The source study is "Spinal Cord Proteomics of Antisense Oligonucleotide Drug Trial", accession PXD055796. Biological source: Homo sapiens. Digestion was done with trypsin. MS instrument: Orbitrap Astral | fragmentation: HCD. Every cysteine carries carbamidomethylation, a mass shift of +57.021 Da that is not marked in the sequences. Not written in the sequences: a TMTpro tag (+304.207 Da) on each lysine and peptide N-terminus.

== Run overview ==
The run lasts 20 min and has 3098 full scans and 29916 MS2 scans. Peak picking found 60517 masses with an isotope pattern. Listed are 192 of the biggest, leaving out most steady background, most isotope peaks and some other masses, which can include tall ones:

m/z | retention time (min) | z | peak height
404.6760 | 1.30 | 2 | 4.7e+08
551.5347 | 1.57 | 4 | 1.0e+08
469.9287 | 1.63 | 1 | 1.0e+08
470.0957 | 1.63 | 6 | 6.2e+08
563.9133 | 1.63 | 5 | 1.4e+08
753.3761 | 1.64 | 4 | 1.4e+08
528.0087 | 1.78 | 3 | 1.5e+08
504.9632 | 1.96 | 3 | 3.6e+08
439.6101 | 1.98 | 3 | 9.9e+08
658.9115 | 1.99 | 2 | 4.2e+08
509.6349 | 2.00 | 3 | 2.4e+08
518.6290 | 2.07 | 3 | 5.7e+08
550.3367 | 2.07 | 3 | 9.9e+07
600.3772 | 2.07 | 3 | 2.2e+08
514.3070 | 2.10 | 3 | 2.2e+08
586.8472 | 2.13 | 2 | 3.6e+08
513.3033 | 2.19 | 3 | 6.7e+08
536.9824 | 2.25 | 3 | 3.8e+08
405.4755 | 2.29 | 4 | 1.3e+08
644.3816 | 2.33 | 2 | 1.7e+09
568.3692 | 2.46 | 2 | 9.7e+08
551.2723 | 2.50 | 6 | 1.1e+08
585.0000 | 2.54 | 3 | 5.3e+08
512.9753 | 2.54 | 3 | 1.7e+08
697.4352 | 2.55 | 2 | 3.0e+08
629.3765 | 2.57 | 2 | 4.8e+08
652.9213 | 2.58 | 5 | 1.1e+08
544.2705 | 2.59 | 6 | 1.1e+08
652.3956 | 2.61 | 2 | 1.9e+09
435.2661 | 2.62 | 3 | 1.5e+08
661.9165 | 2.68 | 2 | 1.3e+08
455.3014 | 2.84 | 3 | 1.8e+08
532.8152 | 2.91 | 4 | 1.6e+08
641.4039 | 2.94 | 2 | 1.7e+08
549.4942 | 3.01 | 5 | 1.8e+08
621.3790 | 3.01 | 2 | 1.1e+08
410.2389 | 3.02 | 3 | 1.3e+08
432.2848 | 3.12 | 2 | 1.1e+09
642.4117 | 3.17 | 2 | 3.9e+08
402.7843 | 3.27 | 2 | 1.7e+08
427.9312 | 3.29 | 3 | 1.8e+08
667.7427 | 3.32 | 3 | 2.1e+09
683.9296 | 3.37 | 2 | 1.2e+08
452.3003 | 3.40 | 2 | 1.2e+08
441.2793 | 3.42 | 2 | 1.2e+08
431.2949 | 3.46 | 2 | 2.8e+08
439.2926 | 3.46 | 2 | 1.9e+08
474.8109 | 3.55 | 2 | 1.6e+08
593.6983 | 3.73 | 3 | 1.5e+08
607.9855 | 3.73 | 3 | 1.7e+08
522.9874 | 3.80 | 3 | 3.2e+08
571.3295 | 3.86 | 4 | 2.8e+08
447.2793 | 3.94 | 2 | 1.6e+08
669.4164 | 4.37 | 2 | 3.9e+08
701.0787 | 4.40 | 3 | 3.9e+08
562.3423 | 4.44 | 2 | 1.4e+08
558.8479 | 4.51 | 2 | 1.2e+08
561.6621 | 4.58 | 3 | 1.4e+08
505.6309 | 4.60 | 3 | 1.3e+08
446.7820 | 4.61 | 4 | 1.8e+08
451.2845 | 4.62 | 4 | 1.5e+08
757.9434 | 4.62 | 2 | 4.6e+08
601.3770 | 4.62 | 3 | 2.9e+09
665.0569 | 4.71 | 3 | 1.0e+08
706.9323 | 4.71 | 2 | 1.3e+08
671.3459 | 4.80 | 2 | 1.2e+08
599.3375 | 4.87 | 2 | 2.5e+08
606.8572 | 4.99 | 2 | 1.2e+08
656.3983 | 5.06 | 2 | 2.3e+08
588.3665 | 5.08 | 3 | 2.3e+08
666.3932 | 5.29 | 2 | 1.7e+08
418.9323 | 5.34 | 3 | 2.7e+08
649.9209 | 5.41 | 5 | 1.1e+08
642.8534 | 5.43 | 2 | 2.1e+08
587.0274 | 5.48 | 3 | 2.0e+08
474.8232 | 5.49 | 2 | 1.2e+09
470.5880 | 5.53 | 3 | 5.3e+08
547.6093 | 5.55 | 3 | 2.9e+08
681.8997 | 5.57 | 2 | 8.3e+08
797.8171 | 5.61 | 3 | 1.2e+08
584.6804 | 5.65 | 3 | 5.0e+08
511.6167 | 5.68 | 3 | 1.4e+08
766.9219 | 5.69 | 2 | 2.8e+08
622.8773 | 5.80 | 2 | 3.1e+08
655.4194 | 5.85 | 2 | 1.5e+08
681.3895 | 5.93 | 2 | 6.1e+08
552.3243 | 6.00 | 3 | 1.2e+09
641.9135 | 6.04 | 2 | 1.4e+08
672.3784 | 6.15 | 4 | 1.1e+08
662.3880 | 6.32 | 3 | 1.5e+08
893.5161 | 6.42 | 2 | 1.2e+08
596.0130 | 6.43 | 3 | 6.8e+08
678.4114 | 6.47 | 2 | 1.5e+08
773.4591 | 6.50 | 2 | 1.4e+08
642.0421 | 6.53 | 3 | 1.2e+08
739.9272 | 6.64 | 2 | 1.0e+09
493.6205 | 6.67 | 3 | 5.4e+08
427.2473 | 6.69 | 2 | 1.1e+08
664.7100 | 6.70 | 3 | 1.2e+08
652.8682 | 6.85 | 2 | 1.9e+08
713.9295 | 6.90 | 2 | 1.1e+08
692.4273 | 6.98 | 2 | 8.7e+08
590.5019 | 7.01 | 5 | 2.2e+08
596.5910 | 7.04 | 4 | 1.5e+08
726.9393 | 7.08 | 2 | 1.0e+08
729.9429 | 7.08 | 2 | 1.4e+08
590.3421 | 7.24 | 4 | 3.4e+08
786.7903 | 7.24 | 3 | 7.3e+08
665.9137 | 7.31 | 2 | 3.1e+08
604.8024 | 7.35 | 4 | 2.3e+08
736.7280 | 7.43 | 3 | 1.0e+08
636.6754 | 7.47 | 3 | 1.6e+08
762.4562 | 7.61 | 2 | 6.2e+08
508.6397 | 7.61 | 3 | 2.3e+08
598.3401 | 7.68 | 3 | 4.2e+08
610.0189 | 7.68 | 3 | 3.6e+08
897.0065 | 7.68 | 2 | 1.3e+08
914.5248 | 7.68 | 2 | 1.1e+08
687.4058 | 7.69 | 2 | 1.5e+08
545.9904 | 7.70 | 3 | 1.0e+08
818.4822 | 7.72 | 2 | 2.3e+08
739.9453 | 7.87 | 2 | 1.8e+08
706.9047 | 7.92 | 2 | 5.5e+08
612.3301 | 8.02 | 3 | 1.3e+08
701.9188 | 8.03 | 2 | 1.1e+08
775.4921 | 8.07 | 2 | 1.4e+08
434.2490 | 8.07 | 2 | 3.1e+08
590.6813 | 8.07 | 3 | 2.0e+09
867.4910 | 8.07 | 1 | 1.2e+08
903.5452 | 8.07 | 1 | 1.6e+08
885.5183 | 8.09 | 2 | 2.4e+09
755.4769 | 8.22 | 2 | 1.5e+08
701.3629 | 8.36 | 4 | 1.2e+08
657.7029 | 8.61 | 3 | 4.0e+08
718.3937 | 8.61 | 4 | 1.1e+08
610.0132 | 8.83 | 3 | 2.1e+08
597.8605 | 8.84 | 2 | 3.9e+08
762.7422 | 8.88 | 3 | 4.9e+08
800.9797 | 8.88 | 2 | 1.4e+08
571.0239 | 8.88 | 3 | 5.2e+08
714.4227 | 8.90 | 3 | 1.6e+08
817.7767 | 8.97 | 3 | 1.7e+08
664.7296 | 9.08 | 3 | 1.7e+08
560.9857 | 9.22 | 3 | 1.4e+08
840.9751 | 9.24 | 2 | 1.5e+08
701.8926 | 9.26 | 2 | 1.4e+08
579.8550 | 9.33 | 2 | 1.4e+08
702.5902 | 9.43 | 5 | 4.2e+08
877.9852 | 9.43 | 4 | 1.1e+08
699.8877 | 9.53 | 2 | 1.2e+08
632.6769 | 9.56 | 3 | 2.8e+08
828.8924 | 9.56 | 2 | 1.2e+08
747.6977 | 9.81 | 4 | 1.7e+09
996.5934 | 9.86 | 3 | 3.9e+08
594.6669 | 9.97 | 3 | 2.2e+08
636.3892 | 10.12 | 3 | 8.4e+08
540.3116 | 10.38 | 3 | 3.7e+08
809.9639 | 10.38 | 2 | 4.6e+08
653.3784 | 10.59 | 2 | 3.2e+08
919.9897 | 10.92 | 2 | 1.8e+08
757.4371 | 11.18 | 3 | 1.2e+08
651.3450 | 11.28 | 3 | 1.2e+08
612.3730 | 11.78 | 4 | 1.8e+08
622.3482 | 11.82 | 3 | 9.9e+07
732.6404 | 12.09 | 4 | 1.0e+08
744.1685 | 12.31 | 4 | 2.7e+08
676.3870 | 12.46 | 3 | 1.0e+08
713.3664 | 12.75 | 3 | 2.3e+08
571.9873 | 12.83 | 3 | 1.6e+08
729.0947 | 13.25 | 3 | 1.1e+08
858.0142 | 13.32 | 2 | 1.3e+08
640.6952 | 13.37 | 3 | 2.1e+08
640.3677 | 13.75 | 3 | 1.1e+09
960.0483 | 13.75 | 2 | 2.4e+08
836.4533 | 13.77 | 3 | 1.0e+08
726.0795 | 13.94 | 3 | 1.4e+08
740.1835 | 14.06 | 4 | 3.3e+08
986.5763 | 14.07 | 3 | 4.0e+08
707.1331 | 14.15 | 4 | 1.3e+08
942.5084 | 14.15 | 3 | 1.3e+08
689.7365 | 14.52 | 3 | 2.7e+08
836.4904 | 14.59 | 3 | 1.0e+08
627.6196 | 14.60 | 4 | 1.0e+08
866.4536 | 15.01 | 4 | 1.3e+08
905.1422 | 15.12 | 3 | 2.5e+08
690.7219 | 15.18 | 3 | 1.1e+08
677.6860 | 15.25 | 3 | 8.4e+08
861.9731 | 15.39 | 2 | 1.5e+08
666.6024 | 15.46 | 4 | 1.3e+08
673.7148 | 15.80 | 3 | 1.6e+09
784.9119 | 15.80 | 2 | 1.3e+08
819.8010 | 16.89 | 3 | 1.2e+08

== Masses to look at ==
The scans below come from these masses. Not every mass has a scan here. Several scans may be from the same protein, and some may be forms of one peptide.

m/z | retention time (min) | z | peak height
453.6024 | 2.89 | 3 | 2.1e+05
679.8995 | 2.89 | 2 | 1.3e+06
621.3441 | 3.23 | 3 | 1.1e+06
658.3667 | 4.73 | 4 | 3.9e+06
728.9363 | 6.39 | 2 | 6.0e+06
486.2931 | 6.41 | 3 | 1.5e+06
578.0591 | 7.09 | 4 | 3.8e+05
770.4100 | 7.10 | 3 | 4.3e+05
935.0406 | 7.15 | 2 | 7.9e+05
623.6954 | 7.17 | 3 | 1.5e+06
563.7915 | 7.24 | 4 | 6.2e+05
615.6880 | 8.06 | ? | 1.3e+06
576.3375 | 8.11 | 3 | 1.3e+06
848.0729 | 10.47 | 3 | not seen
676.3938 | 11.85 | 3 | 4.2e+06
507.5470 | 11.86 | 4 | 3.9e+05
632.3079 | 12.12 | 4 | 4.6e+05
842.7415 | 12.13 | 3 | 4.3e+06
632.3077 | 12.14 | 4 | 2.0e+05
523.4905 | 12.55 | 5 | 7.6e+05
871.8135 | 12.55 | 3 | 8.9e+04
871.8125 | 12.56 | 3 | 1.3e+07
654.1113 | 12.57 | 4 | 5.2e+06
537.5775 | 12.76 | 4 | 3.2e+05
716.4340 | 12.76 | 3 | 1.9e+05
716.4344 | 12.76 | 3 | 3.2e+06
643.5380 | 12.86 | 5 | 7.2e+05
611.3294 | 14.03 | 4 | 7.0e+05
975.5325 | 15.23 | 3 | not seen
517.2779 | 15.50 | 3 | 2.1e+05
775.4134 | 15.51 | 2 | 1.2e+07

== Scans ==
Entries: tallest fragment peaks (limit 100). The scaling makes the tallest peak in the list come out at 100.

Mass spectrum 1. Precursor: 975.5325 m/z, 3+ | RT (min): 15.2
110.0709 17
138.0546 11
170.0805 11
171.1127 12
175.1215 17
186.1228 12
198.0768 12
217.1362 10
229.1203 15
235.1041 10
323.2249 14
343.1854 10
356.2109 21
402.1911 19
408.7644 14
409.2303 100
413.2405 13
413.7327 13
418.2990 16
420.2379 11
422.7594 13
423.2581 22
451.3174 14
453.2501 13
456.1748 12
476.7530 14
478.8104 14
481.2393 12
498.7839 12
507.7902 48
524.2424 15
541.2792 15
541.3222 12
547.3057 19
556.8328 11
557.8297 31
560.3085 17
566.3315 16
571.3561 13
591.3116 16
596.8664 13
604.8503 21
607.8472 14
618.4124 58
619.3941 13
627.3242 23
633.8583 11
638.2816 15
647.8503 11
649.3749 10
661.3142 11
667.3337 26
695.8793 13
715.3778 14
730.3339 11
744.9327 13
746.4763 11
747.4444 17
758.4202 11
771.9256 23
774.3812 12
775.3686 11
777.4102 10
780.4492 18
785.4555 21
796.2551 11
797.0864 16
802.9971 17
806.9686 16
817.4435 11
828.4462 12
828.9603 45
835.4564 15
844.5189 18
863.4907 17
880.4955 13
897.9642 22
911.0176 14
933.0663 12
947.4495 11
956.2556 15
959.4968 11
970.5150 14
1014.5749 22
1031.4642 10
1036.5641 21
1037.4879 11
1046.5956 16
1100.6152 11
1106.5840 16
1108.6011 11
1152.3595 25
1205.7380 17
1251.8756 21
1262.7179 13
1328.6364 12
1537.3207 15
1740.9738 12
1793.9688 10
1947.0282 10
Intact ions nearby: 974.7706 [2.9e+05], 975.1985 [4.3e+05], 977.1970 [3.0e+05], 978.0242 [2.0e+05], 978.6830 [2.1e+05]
Candidate: LISPESTVMLLEAQAATGGIIDPHR via the M+1 peak, 70%
Protein: Desmoplakin (DSP, P15924), if the peptide is right
Peak assignments: imm. H at 110.0709; y1 at 175.1215; y3 at 409.2303; b1 at 418.2990; b3 at 618.4124; b5 at 844.5189; b7-H2O at 1014.5749; y10 at 1036.5641; b9 at 1262.7179

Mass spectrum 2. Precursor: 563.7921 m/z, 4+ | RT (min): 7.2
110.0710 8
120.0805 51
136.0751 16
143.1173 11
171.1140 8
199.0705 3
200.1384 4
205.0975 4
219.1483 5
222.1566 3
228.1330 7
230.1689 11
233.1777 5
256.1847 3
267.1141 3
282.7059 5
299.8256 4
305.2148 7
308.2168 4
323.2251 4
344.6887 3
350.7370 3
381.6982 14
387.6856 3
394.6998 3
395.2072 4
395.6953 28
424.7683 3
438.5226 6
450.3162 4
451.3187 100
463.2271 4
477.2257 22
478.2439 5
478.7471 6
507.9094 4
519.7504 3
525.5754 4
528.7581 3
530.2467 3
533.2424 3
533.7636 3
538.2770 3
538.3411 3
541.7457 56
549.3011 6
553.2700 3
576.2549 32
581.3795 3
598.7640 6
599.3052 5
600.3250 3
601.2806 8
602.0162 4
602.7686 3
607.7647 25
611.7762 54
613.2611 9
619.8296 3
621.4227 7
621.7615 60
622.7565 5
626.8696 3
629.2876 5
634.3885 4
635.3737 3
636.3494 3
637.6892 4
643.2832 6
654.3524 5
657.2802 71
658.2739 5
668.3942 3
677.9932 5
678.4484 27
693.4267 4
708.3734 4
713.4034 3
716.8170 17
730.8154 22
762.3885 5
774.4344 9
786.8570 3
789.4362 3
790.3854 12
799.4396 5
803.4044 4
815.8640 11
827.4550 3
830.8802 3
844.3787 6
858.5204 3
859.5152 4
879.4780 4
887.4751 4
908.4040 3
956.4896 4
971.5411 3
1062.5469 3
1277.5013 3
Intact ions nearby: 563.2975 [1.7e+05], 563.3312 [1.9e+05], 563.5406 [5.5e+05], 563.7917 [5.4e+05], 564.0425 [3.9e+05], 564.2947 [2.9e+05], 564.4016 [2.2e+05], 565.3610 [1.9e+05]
Candidate: TCSHYECAFLGGLK via the M+1 peak, 99%
Protein: Ecto-ADP-ribosyltransferase 3 (ART3, Q13508)
Peak assignments: imm. H at 110.0710; imm. F at 120.0805; imm. Y at 136.0751; internal LG-CO at 143.1173; internal LG at 171.1140; internal LGG at 228.1330; y2++ at 282.7059; whole tag at 305.2148; b4++ at 395.6953; y1 at 451.3187; b5++ at 477.2257; b6++ at 541.7457; y3 at 621.4227; b7++ at 621.7615; b8++ at 657.2802; y4 at 678.4484; b9++ at 730.8154; a4 at 762.3885; b4 at 790.3854; b11++ at 815.8640; b12++ at 844.3787

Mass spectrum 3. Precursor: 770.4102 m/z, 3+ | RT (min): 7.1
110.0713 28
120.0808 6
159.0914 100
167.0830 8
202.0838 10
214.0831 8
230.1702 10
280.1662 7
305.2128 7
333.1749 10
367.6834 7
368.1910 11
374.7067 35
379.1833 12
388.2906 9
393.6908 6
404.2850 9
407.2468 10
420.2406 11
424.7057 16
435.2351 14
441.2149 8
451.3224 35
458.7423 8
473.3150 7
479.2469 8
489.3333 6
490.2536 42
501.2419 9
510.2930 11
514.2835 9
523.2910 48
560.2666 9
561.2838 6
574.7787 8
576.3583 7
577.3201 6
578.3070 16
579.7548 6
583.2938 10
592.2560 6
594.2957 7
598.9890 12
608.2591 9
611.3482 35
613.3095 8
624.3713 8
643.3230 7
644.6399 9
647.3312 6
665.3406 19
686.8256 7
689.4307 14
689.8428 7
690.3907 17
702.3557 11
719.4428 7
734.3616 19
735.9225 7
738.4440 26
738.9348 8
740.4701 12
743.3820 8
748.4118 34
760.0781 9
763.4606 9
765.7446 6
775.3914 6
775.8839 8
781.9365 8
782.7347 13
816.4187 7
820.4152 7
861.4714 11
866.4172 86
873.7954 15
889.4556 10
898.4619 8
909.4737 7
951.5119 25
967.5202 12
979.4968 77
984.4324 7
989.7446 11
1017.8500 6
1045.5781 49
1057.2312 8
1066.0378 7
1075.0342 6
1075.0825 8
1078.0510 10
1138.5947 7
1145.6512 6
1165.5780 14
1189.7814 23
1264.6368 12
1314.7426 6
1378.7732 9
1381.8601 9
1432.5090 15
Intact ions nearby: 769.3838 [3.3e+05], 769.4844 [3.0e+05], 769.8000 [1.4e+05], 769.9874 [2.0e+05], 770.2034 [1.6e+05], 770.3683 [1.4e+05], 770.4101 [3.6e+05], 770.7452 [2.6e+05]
Candidate: DTGSSNLWVPSIHCK, 99%
Protein: Cathepsin D (CTSD, P07339)
Peak assignments: imm. H at 110.0713; imm. W at 159.0914; internal SN at 202.0838; whole tag at 305.2128; y3++ at 374.7067; b1 at 420.2406; internal PSIH at 435.2351; y1 at 451.3224; internal SNLW at 501.2419; y6-H2O++ at 514.2835; y6++ at 523.2910; b3 at 578.3070; y2 at 611.3482; b4-H2O at 647.3312; b4 at 665.3406; b5-H2O at 734.3616; y3 at 748.4118; b6 at 866.4172; b7 at 979.4968; y6 at 1045.5781; b8 at 1165.5780; b9 at 1264.6368

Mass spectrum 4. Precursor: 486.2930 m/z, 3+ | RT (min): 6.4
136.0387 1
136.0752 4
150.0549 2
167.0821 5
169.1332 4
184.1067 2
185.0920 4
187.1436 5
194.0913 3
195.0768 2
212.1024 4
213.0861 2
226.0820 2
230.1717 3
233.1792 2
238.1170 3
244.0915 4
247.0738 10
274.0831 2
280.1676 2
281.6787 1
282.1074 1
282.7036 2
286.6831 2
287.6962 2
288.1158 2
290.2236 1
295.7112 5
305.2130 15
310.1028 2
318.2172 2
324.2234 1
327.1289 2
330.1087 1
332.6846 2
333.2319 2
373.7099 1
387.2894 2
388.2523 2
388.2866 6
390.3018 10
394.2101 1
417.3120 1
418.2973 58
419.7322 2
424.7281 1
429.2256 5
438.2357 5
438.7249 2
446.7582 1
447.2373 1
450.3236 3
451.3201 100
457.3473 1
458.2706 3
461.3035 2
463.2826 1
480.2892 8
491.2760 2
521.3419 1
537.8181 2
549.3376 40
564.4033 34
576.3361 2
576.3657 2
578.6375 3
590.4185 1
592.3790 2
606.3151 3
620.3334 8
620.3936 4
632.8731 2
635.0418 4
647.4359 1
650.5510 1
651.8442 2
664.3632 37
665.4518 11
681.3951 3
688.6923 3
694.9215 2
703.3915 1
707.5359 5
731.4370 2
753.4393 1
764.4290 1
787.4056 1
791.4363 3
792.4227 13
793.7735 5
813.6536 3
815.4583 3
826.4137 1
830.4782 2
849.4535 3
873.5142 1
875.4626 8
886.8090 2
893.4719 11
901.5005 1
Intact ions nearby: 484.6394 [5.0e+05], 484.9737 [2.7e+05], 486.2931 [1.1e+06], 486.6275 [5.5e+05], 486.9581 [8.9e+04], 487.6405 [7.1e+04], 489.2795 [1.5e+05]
Candidate: IMDQTLK, 95%
Protein: Isoform 3 of Tropomyosin alpha-1 chain (TPM1, P09493-3) (or a close relative)
Peak assignments: internal DQ at 244.0915; internal MD at 247.0738; y2++ at 282.7036; whole tag at 305.2130; y3-H2O++ at 324.2234; y3++ at 333.2319; y4-H2O++ at 388.2523; a1 at 390.3018; b1 at 418.2973; y1 at 451.3201; precursor-H2O+++ at 480.2892; a2 at 521.3419; b2 at 549.3376; y2 at 564.4033; y3-H2O at 647.4359; b3 at 664.3632; y3 at 665.4518; a4 at 764.4290; b4 at 792.4227; b5-H2O at 875.4626; b5 at 893.4719

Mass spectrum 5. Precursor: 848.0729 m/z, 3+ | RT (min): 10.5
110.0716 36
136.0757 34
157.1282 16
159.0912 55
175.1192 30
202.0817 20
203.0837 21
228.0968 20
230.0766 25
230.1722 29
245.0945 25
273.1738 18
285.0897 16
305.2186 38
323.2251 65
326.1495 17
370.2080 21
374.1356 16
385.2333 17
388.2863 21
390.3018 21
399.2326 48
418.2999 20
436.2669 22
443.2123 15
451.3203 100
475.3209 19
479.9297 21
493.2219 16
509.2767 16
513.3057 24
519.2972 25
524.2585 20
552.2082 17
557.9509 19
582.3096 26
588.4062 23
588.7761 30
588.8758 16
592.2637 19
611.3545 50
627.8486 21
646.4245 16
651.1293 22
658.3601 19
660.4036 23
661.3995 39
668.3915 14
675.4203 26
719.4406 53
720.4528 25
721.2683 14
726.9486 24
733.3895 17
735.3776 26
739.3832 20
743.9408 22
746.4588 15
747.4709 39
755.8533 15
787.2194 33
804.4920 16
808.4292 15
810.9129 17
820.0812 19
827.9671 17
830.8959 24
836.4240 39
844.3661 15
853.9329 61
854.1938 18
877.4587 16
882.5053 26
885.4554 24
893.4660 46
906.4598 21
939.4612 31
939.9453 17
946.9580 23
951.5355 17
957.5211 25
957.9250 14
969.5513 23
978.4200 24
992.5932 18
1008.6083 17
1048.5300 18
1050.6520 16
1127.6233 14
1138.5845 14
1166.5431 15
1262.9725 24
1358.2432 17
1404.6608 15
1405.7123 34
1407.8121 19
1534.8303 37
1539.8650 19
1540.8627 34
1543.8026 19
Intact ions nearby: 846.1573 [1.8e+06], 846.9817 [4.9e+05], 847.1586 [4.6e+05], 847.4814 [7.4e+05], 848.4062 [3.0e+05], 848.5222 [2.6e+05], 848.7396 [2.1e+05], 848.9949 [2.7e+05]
Candidate: GLIMYSWDCPM(+15.99)EQCK, 98%
Protein: Lymphocyte function-associated antigen 3 (CD58, P19256)
Peak assignments: imm. Y at 136.0757; imm. W at 159.0912; y3++ at 370.2080; y1 at 451.3203; b2 at 475.3209; b3 at 588.4062; y2 at 611.3545; b4 at 719.4406; b5 at 882.5053; b6-H2O at 951.5355; b6 at 969.5513

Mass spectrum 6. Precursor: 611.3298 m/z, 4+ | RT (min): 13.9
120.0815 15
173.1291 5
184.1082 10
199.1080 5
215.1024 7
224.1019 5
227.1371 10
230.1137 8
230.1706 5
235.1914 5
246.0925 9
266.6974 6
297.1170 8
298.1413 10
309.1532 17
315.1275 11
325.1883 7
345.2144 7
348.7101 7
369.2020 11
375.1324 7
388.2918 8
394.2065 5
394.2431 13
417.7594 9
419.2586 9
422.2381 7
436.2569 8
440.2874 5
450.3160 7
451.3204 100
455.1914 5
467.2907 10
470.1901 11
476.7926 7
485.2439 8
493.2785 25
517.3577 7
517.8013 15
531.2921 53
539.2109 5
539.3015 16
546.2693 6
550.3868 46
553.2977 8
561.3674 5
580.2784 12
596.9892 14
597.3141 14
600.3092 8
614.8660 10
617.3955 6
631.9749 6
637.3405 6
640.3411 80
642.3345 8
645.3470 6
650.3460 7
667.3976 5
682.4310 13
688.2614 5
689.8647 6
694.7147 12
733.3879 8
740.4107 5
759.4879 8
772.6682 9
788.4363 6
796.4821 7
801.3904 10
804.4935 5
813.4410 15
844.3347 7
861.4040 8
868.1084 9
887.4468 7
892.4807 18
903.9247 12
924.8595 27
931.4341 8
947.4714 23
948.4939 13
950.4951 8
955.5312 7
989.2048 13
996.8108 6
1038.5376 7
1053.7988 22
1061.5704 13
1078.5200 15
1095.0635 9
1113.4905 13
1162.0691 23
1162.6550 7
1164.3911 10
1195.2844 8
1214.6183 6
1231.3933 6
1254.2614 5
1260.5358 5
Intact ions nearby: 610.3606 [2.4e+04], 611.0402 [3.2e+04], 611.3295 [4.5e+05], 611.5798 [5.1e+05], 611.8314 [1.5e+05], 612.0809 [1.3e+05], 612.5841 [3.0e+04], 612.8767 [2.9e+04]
Candidate: MGFPPNIVESAAENMVK, 90%
Protein: Succinate--CoA ligase [ADP-forming] subunit beta, mitochondrial (SUCLA2, Q9P2R7)
Peak assignments: imm. F at 120.0815; internal SAA at 230.1137; internal AEN-H2O at 297.1170; internal PPN at 309.1532; internal AEN at 315.1275; internal PNI at 325.1883; internal ENM at 375.1324; internal PPNI at 422.2381; b1 at 436.2569; y1 at 451.3204; b2 at 493.2785; y2 at 550.3868; internal PNIVE at 553.2977; b3 at 640.3411; b6 at 948.4939; b7 at 1061.5704

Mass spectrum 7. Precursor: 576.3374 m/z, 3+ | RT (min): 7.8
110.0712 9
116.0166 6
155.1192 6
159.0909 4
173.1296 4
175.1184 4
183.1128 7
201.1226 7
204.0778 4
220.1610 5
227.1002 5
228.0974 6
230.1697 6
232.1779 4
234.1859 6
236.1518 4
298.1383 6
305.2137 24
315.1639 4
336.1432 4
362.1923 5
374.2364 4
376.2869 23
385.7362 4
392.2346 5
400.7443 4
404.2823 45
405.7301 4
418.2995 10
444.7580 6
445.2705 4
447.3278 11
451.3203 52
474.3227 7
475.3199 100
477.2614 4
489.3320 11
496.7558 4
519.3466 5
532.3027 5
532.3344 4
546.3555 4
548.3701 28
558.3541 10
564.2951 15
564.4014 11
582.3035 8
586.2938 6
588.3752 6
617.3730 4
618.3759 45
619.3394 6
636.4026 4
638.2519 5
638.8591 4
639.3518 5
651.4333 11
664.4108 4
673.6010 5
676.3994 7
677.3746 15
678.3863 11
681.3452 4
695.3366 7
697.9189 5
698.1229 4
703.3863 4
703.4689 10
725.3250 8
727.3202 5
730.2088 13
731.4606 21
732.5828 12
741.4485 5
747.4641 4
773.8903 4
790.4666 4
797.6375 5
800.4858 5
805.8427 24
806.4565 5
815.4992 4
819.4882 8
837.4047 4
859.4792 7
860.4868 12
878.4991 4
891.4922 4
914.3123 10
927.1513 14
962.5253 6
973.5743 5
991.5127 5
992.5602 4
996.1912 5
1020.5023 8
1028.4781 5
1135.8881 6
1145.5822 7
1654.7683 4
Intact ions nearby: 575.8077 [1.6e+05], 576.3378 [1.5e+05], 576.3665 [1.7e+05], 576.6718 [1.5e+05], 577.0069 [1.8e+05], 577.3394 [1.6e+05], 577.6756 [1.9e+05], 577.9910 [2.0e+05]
Candidate: IAELCANSIK, 99%
Protein: Desmoplakin (DSP, P15924)
Peak assignments: whole tag at 305.2137; internal NSI at 315.1639; y4-H2O++ at 374.2364; b1 at 418.2995; y1 at 451.3203; b2 at 489.3320; y2 at 564.4014; b3 at 618.3759; y3 at 651.4333; a4 at 703.4689; b4 at 731.4606; y4-H2O at 747.4641; y5-NH3 at 819.4882; b5 at 891.4922; b6 at 962.5253; b8-H2O at 1145.5822

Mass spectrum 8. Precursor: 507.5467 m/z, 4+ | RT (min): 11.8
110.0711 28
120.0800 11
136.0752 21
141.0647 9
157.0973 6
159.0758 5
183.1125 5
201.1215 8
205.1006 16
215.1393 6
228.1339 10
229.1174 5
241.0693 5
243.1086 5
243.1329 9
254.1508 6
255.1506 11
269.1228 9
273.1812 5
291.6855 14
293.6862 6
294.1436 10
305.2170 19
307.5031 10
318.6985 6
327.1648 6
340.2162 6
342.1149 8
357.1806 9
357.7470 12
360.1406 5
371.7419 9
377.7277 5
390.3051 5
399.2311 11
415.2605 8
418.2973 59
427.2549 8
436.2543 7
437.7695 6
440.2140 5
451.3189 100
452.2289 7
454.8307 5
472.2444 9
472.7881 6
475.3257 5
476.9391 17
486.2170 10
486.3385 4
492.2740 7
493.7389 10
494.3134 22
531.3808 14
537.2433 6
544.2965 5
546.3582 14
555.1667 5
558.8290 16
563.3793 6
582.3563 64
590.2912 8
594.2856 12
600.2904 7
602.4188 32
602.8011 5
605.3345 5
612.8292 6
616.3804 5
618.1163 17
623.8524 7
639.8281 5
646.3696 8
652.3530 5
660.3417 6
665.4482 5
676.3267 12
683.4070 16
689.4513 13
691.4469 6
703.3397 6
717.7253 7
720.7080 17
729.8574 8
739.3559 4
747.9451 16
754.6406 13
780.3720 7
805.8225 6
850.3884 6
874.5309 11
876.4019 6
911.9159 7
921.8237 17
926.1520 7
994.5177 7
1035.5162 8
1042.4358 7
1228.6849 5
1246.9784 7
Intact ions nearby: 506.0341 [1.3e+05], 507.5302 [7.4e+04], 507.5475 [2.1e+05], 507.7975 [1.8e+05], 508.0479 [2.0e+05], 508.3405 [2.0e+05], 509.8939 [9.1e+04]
Candidate: LLASANLEEVTMK, 99%
Protein: Protein DEK (DEK, P35659)
Peak assignments: y2++ at 291.6855; a1 at 390.3051; b1 at 418.2973; y1 at 451.3189; internal NLEE at 486.2170; b2 at 531.3808; y2 at 582.3563; b3 at 602.4188; y3 at 683.4070; b4 at 689.4513; b6 at 874.5309

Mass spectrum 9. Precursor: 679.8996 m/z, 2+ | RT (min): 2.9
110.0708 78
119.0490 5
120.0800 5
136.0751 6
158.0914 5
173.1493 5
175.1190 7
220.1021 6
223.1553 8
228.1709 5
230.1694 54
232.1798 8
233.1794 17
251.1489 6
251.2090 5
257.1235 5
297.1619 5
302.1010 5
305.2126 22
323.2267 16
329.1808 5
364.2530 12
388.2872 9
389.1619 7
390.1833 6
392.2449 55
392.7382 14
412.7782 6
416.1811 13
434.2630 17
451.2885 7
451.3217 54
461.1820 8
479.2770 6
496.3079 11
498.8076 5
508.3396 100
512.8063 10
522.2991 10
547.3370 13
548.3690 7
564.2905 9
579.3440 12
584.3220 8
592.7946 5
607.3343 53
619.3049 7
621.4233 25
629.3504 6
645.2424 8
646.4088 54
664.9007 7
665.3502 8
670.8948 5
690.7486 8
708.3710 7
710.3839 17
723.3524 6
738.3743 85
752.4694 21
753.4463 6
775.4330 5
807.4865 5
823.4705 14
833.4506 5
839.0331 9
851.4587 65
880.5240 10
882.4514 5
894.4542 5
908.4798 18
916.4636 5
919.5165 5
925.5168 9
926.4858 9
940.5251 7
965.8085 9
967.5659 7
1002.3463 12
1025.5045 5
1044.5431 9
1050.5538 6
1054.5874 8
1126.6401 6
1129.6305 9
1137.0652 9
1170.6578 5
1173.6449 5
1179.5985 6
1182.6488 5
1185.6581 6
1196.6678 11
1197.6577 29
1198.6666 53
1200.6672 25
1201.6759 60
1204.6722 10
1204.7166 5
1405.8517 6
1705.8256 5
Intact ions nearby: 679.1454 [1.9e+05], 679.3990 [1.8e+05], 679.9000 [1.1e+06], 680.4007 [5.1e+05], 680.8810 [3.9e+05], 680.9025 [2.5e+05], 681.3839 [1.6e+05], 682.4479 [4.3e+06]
Candidate: SSQMIGK, 99%
Protein: Succinate--CoA ligase [ADP-forming] subunit beta, mitochondrial (SUCLA2, Q9P2R7)
Peak assignments: whole tag at 305.2126; a1 at 364.2530; b1 at 392.2449; y1 at 451.3217; b2 at 479.2770; y2 at 508.3396; a3 at 579.3440; b3 at 607.3343; y3 at 621.4233; precursor-H2O++ at 670.8948; a4 at 710.3839; b4 at 738.3743; y4 at 752.4694; b5-H2O at 833.4506; b5 at 851.4587; y5 at 880.5240; b6 at 908.4798

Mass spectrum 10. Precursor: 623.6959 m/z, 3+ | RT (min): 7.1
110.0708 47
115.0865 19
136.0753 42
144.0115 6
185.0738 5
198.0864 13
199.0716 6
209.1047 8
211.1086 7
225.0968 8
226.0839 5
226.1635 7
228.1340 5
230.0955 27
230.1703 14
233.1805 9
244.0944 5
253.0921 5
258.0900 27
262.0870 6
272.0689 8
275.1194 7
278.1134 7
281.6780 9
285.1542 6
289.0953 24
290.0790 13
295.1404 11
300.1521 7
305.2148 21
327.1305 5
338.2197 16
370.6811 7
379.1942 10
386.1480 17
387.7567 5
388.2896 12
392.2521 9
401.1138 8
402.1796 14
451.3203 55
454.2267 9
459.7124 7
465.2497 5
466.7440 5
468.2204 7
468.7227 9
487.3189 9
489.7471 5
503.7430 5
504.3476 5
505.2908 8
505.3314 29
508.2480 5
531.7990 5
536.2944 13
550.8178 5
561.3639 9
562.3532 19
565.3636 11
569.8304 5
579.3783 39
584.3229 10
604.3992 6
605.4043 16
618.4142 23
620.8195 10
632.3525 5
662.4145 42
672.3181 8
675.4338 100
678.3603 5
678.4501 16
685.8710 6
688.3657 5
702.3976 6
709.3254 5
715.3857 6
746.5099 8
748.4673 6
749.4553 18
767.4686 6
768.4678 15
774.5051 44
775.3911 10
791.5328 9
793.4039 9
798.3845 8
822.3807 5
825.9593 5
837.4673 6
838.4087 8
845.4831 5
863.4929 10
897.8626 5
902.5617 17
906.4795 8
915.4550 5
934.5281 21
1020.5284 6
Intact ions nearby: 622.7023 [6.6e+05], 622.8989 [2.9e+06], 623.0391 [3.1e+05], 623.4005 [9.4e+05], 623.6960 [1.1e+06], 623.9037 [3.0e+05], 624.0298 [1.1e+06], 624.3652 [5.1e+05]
Candidate: SILGVQCEVQK, 99%
Protein: Teneurin-4 (TENM4, Q6N022)
Peak assignments: y1++ at 226.1635; y2-NH3++ at 281.6780; internal GVQ at 285.1542; whole tag at 305.2148; y1 at 451.3203; b2-H2O at 487.3189; b2 at 505.3314; y2-H2O at 561.3639; y2-NH3 at 562.3532; y2 at 579.3783; b3 at 618.4142; b4 at 675.4338; y3 at 678.4501; a5 at 746.5099; b5 at 774.5051; b6 at 902.5617

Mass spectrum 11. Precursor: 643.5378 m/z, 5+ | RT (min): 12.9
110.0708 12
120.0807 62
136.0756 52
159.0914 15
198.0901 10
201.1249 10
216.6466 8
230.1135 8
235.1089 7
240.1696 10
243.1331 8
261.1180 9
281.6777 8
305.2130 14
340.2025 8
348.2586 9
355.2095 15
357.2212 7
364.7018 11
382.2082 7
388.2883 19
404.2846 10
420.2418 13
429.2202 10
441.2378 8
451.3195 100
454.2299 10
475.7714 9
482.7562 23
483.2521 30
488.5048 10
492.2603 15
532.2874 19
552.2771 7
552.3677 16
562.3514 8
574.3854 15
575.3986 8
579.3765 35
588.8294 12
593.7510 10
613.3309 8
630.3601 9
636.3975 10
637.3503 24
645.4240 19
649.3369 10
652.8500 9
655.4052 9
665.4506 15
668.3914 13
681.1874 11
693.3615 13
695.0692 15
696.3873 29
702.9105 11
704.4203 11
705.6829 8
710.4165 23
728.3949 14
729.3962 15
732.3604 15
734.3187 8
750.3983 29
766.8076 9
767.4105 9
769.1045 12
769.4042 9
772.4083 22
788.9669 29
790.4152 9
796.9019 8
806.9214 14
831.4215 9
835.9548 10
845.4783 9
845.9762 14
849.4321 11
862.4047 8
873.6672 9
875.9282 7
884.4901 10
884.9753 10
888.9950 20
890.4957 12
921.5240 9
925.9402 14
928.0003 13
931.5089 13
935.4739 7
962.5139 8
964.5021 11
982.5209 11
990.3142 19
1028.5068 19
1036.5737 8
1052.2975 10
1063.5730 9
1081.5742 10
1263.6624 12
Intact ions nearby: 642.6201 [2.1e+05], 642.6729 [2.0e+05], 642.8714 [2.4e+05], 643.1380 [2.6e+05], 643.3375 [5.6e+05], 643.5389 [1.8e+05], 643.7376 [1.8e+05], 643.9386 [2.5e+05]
Candidate: DLYANTVLSGGSTMYP(+15.99)GIADRMQK via the M+1 peak, 60%; or DLYANTVLSGGSTM(+15.99)YPGIADRMQK via the M+1 peak, 25%
The fragments leave the site open.
Protein: Beta-actin-like protein 2 (ACTBL2, Q562R1)
Peak assignments (top candidate): imm. Y at 136.0756; y2-NH3++ at 281.6777; whole tag at 305.2130; b1 at 420.2418; y1 at 451.3195; y2-NH3 at 562.3514; y2 at 579.3765; a3 at 668.3914; b3 at 696.3873; y3 at 710.4165; b6-H2O at 964.5021; b6 at 982.5209; b7-H2O at 1063.5730; b7 at 1081.5742

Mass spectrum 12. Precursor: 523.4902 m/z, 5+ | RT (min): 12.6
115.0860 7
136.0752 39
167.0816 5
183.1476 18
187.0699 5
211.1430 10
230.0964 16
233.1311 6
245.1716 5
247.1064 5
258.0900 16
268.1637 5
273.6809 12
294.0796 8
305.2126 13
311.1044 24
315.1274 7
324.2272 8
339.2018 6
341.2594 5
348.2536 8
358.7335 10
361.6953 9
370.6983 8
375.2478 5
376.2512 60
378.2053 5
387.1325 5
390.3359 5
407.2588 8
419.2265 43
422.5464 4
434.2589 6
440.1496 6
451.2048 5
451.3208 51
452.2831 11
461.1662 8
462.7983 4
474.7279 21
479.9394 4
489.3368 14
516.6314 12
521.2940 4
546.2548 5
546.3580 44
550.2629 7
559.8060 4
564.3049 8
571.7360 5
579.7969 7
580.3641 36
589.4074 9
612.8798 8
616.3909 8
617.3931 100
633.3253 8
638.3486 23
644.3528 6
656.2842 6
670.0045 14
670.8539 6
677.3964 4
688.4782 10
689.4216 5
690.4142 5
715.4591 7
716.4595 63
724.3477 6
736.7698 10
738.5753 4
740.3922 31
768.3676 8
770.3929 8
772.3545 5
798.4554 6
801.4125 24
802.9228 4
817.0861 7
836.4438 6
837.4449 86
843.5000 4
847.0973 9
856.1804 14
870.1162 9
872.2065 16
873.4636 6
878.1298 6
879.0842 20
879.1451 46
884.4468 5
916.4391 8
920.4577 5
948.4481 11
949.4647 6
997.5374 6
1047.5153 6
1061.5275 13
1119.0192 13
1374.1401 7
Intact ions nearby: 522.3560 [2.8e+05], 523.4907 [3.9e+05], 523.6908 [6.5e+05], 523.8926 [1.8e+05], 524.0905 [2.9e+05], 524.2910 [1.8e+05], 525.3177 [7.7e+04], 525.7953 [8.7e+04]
Candidate: AIGAVPLIQGEYM(+15.99)IPCEK, 99%
Protein: Cathepsin D (CTSD, P07339)
Peak assignments: imm. Y at 136.0752; internal PL-CO at 183.1476; internal GE at 187.0699; internal PL at 211.1430; internal PC-CO at 230.0964; internal PC at 258.0900; internal AVP at 268.1637; whole tag at 305.2126; internal YM(+15.99) at 311.1044; internal QGE at 315.1274; internal PLI at 324.2272; a1 at 348.2536; y3-H2O++ at 361.6953; y3++ at 370.6983; b1 at 376.2512; internal PCE at 387.1325; y4++ at 419.2265; internal EYM(+15.99) at 440.1496; y1 at 451.3208; internal PLIQ at 452.2831; b2 at 489.3368; b3 at 546.3580; y2 at 580.3641; b4 at 617.3931; internal PLIQGE at 638.3486; b5 at 716.4595; y3 at 740.3922; y4 at 837.4449

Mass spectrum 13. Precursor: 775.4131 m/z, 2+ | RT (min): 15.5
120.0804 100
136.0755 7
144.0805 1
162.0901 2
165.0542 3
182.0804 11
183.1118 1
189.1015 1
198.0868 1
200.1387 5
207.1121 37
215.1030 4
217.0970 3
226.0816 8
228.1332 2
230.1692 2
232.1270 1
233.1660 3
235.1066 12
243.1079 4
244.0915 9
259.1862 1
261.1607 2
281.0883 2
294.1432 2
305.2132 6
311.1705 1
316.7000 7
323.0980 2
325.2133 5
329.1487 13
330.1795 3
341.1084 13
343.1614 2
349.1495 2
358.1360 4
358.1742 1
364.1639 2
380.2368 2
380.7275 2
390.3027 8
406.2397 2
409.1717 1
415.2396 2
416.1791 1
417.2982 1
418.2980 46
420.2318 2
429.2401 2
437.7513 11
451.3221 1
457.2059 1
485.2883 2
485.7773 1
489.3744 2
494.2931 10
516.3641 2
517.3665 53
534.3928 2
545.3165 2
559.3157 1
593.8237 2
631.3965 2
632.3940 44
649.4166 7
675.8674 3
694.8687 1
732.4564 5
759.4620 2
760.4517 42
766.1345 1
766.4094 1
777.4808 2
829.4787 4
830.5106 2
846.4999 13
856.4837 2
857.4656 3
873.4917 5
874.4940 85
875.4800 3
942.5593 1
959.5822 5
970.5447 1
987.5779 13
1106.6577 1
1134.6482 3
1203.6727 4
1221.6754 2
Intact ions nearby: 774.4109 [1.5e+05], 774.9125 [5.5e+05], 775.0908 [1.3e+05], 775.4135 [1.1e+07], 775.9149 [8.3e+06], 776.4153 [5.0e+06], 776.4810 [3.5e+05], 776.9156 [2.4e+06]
Candidate: LVDQNIFSFY, 99%
Protein: Cathepsin D (CTSD, P07339)
Peak assignments: imm. F at 120.0804; imm. Y at 136.0755; y1 at 182.0804; internal NI-CO at 200.1387; internal FS-CO at 207.1121; internal VD at 215.1030; internal FS-H2O at 217.0970; internal NI at 228.1332; internal IF-CO at 233.1660; internal FS at 235.1066; internal QN at 243.1079; internal DQ at 244.0915; internal IF at 261.1607; whole tag at 305.2132; y2 at 329.1487; internal VDQ at 343.1614; internal DQN at 358.1360; a1 at 390.3027; y3 at 416.1791; b1 at 418.2980; internal VDQN at 457.2059; a2 at 489.3744; b2 at 517.3665; b3 at 632.3940; a4 at 732.4564; b4 at 760.4517; precursor-H2O++ at 766.4094; a5 at 846.4999; b5-H2O at 856.4837; b5-NH3 at 857.4656; b5 at 874.4940; a6 at 959.5822; b6-NH3 at 970.5447; b6 at 987.5779; a7 at 1106.6577; b7 at 1134.6482; b8-H2O at 1203.6727; b8 at 1221.6754

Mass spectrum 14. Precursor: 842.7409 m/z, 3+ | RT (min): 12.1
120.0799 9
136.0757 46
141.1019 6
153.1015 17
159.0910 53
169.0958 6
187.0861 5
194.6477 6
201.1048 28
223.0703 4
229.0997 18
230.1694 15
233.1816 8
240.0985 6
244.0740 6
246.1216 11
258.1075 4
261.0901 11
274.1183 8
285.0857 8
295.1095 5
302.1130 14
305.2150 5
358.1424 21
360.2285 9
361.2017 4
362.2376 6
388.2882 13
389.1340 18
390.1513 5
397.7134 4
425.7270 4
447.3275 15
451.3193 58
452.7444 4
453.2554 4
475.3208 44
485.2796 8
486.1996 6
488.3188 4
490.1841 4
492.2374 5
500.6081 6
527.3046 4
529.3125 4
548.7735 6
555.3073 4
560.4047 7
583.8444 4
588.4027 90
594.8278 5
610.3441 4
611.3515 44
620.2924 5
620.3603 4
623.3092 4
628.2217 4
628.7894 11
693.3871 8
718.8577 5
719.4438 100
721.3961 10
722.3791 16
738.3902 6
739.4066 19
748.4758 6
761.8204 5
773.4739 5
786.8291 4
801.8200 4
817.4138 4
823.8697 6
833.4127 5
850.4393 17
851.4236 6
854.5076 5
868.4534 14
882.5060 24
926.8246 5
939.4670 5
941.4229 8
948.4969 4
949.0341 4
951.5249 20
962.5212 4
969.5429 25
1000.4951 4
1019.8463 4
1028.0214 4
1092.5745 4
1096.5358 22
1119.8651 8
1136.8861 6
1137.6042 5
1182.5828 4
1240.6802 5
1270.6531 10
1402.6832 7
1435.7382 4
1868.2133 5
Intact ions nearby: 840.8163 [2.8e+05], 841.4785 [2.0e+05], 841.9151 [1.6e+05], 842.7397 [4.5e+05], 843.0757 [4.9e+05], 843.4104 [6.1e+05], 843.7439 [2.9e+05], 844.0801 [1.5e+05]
Relative to scan 5, this peptide measures about 16.00 Da lighter. Recurring here: scan 5's b2, b3, b4, b5, b6, y1 and y2.
Candidate: GLIMYSWDCPMEQCK, 99%
Protein: Lymphocyte function-associated antigen 3 (CD58, P19256)
Peak assignments: imm. Y at 136.0757; imm. W at 159.0910; internal PM-CO at 201.1048; internal PM at 229.0997; internal EQ-H2O at 240.0985; internal SW-CO at 246.1216; internal EQ at 258.1075; internal ME at 261.0901; internal SW at 274.1183; internal MY at 295.1095; internal WD at 302.1130; whole tag at 305.2150; internal PME at 358.1424; b1 at 362.2376; internal CPM at 389.1340; y4-H2O++ at 425.7270; a2 at 447.3275; y1 at 451.3193; b2 at 475.3208; internal PMEQ at 486.1996; y6++ at 548.7735; a3 at 560.4047; b3 at 588.4027; y2 at 611.3515; y7++ at 628.7894; b4 at 719.4438; y3-H2O at 721.3961; y3-NH3 at 722.3791; y3 at 739.4066; y4-H2O at 850.4393; y4-NH3 at 851.4236; a5 at 854.5076; y4 at 868.4534; b5 at 882.5060; b6-H2O at 951.5249; b6 at 969.5429; y6 at 1096.5358; b7-H2O at 1137.6042; b8 at 1270.6531

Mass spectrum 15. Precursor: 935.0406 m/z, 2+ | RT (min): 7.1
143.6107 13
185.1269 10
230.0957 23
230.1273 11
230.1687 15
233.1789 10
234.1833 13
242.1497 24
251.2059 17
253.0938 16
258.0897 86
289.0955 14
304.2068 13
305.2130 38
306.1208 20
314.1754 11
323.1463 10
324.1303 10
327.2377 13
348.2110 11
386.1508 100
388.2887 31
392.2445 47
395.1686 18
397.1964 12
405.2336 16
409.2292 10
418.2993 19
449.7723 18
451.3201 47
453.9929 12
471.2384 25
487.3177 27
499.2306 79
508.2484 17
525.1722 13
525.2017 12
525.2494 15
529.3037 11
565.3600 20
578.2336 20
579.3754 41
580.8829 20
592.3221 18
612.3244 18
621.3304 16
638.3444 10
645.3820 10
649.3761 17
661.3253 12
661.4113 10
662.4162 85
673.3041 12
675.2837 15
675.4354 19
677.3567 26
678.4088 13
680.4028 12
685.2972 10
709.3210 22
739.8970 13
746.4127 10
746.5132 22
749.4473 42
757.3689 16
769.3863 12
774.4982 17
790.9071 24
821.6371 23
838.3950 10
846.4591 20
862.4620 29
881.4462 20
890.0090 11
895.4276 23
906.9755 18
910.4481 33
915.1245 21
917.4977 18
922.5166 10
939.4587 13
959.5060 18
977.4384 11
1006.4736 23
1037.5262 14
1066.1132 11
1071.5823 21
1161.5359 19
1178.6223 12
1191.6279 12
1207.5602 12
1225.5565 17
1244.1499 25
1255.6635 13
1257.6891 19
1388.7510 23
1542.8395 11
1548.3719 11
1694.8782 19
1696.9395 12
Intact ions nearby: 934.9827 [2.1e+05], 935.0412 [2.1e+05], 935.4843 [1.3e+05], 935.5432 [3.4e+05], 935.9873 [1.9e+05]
Same neutral mass as scan 10, in a different charge state and at about the same time. The peaks in common include that scan's b4, b5, y1 and y2.
Candidate: SILGVQCEVQK, 90%
Protein: Teneurin-4 (TENM4, Q6N022)
Peak assignments: whole tag at 305.2130; b1 at 392.2445; y1 at 451.3201; b2-H2O at 487.3177; y2 at 579.3754; y3-NH3 at 661.4113; b4 at 675.4354; b5 at 774.4982; b8 at 1191.6279

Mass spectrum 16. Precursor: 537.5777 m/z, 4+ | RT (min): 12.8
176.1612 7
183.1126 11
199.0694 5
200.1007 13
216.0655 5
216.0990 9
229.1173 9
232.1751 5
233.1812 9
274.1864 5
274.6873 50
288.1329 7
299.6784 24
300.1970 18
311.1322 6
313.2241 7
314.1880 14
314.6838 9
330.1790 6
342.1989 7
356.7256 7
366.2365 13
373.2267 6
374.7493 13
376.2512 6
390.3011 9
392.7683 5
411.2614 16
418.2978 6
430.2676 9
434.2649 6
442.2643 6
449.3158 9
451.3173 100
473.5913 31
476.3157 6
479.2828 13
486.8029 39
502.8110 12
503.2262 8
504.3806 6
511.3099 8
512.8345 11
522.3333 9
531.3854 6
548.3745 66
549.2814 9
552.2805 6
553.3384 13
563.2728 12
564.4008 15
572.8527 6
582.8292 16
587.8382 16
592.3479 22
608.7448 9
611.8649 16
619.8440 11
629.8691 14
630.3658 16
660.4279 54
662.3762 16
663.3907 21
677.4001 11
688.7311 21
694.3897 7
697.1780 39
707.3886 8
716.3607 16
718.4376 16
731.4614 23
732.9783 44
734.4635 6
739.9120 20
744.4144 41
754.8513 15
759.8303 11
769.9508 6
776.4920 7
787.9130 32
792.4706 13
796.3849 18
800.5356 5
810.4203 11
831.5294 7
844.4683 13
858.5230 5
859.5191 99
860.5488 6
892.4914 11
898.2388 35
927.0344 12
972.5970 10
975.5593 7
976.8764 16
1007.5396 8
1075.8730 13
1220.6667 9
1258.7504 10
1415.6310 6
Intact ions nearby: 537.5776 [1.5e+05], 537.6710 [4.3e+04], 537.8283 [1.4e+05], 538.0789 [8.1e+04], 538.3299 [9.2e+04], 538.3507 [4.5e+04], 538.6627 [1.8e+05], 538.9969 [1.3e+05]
Candidate: LLEAQIATGGIIDPK, 99%
Protein: Desmoplakin (DSP, P15924)
Peak assignments: internal TGG at 216.0990; y2++ at 274.6873; internal IID at 342.1989; a1 at 390.3011; b1 at 418.2978; y1 at 451.3173; b2 at 531.3854; y2 at 548.3745; b3 at 660.4279; y3 at 663.3907; b4 at 731.4614; y4 at 776.4920; a5 at 831.5294; b5 at 859.5191; b6 at 972.5970; b10 at 1258.7504

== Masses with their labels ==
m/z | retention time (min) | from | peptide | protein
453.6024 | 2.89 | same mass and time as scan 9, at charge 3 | SSQMIGK | SUCLA2
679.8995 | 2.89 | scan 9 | SSQMIGK | SUCLA2
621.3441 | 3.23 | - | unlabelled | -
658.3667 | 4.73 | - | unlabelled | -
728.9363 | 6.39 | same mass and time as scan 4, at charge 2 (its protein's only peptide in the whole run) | IMDQTLK | TPM1 (or a close relative) (rests on one peptide)
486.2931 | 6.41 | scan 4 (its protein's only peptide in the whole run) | IMDQTLK | TPM1 (or a close relative) (rests on one peptide)
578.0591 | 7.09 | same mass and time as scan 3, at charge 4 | DTGSSNLWVPSIHCK | CTSD
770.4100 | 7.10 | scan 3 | DTGSSNLWVPSIHCK | CTSD
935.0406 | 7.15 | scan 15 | SILGVQCEVQK | TENM4
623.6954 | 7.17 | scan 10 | SILGVQCEVQK | TENM4
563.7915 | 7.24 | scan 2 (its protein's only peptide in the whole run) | TCSHYECAFLGGLK via the M+1 peak | ART3 (rests on one peptide)
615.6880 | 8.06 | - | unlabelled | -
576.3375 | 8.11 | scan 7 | IAELCANSIK | DSP
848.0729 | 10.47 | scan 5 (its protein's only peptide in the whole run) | GLIMYSWDCPM(+15.99)EQCK | CD58 (rests on one peptide)
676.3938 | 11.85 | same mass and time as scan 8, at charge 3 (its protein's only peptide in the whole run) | LLASANLEEVTMK | DEK (rests on one peptide)
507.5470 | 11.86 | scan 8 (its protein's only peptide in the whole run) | LLASANLEEVTMK | DEK (rests on one peptide)
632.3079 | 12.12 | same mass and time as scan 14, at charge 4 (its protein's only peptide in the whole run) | GLIMYSWDCPMEQCK | CD58 (rests on one peptide)
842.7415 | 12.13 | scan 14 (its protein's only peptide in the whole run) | GLIMYSWDCPMEQCK | CD58 (rests on one peptide)
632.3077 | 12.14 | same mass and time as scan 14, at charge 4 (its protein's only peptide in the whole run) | GLIMYSWDCPMEQCK | CD58 (rests on one peptide)
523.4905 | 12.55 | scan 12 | AIGAVPLIQGEYM(+15.99)IPCEK | CTSD
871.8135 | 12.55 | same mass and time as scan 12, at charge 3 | AIGAVPLIQGEYM(+15.99)IPCEK | CTSD
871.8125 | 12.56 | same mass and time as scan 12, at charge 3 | AIGAVPLIQGEYM(+15.99)IPCEK | CTSD
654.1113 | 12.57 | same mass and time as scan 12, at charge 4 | AIGAVPLIQGEYM(+15.99)IPCEK | CTSD
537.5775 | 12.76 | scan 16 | LLEAQIATGGIIDPK | DSP
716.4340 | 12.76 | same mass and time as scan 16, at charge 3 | LLEAQIATGGIIDPK | DSP
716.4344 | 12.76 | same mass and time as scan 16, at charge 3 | LLEAQIATGGIIDPK | DSP
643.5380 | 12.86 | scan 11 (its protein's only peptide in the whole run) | DLYANTVLSGGSTMYP(+15.99)GIADRMQK via the M+1 peak (site uncertain) | ACTBL2 (rests on one peptide)
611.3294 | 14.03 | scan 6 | MGFPPNIVESAAENMVK | SUCLA2
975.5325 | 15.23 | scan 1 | LISPESTVMLLEAQAATGGIIDPHR via the M+1 peak (uncertain) | DSP, if the peptide is right
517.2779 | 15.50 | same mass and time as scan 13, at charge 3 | LVDQNIFSFY | CTSD
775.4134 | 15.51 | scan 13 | LVDQNIFSFY | CTSD

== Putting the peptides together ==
- Scans 3, 12 and 13: 3 peptides of Cathepsin D (CTSD, P07339). These scans cover residues 97-111, 223-232 and 314-331 of its 412 residues.
- Scans 6 and 9: 2 peptides of Succinate--CoA ligase [ADP-forming] subunit beta, mitochondrial (SUCLA2, Q9P2R7). These scans cover residues 132-138 and 226-242 of its 463 residues.
- Scans 7 and 16: 2 peptides of Desmoplakin (DSP, P15924). These scans cover residues 950-959 and 2367-2381 of its 2871 residues. Scan 1 may belong here too.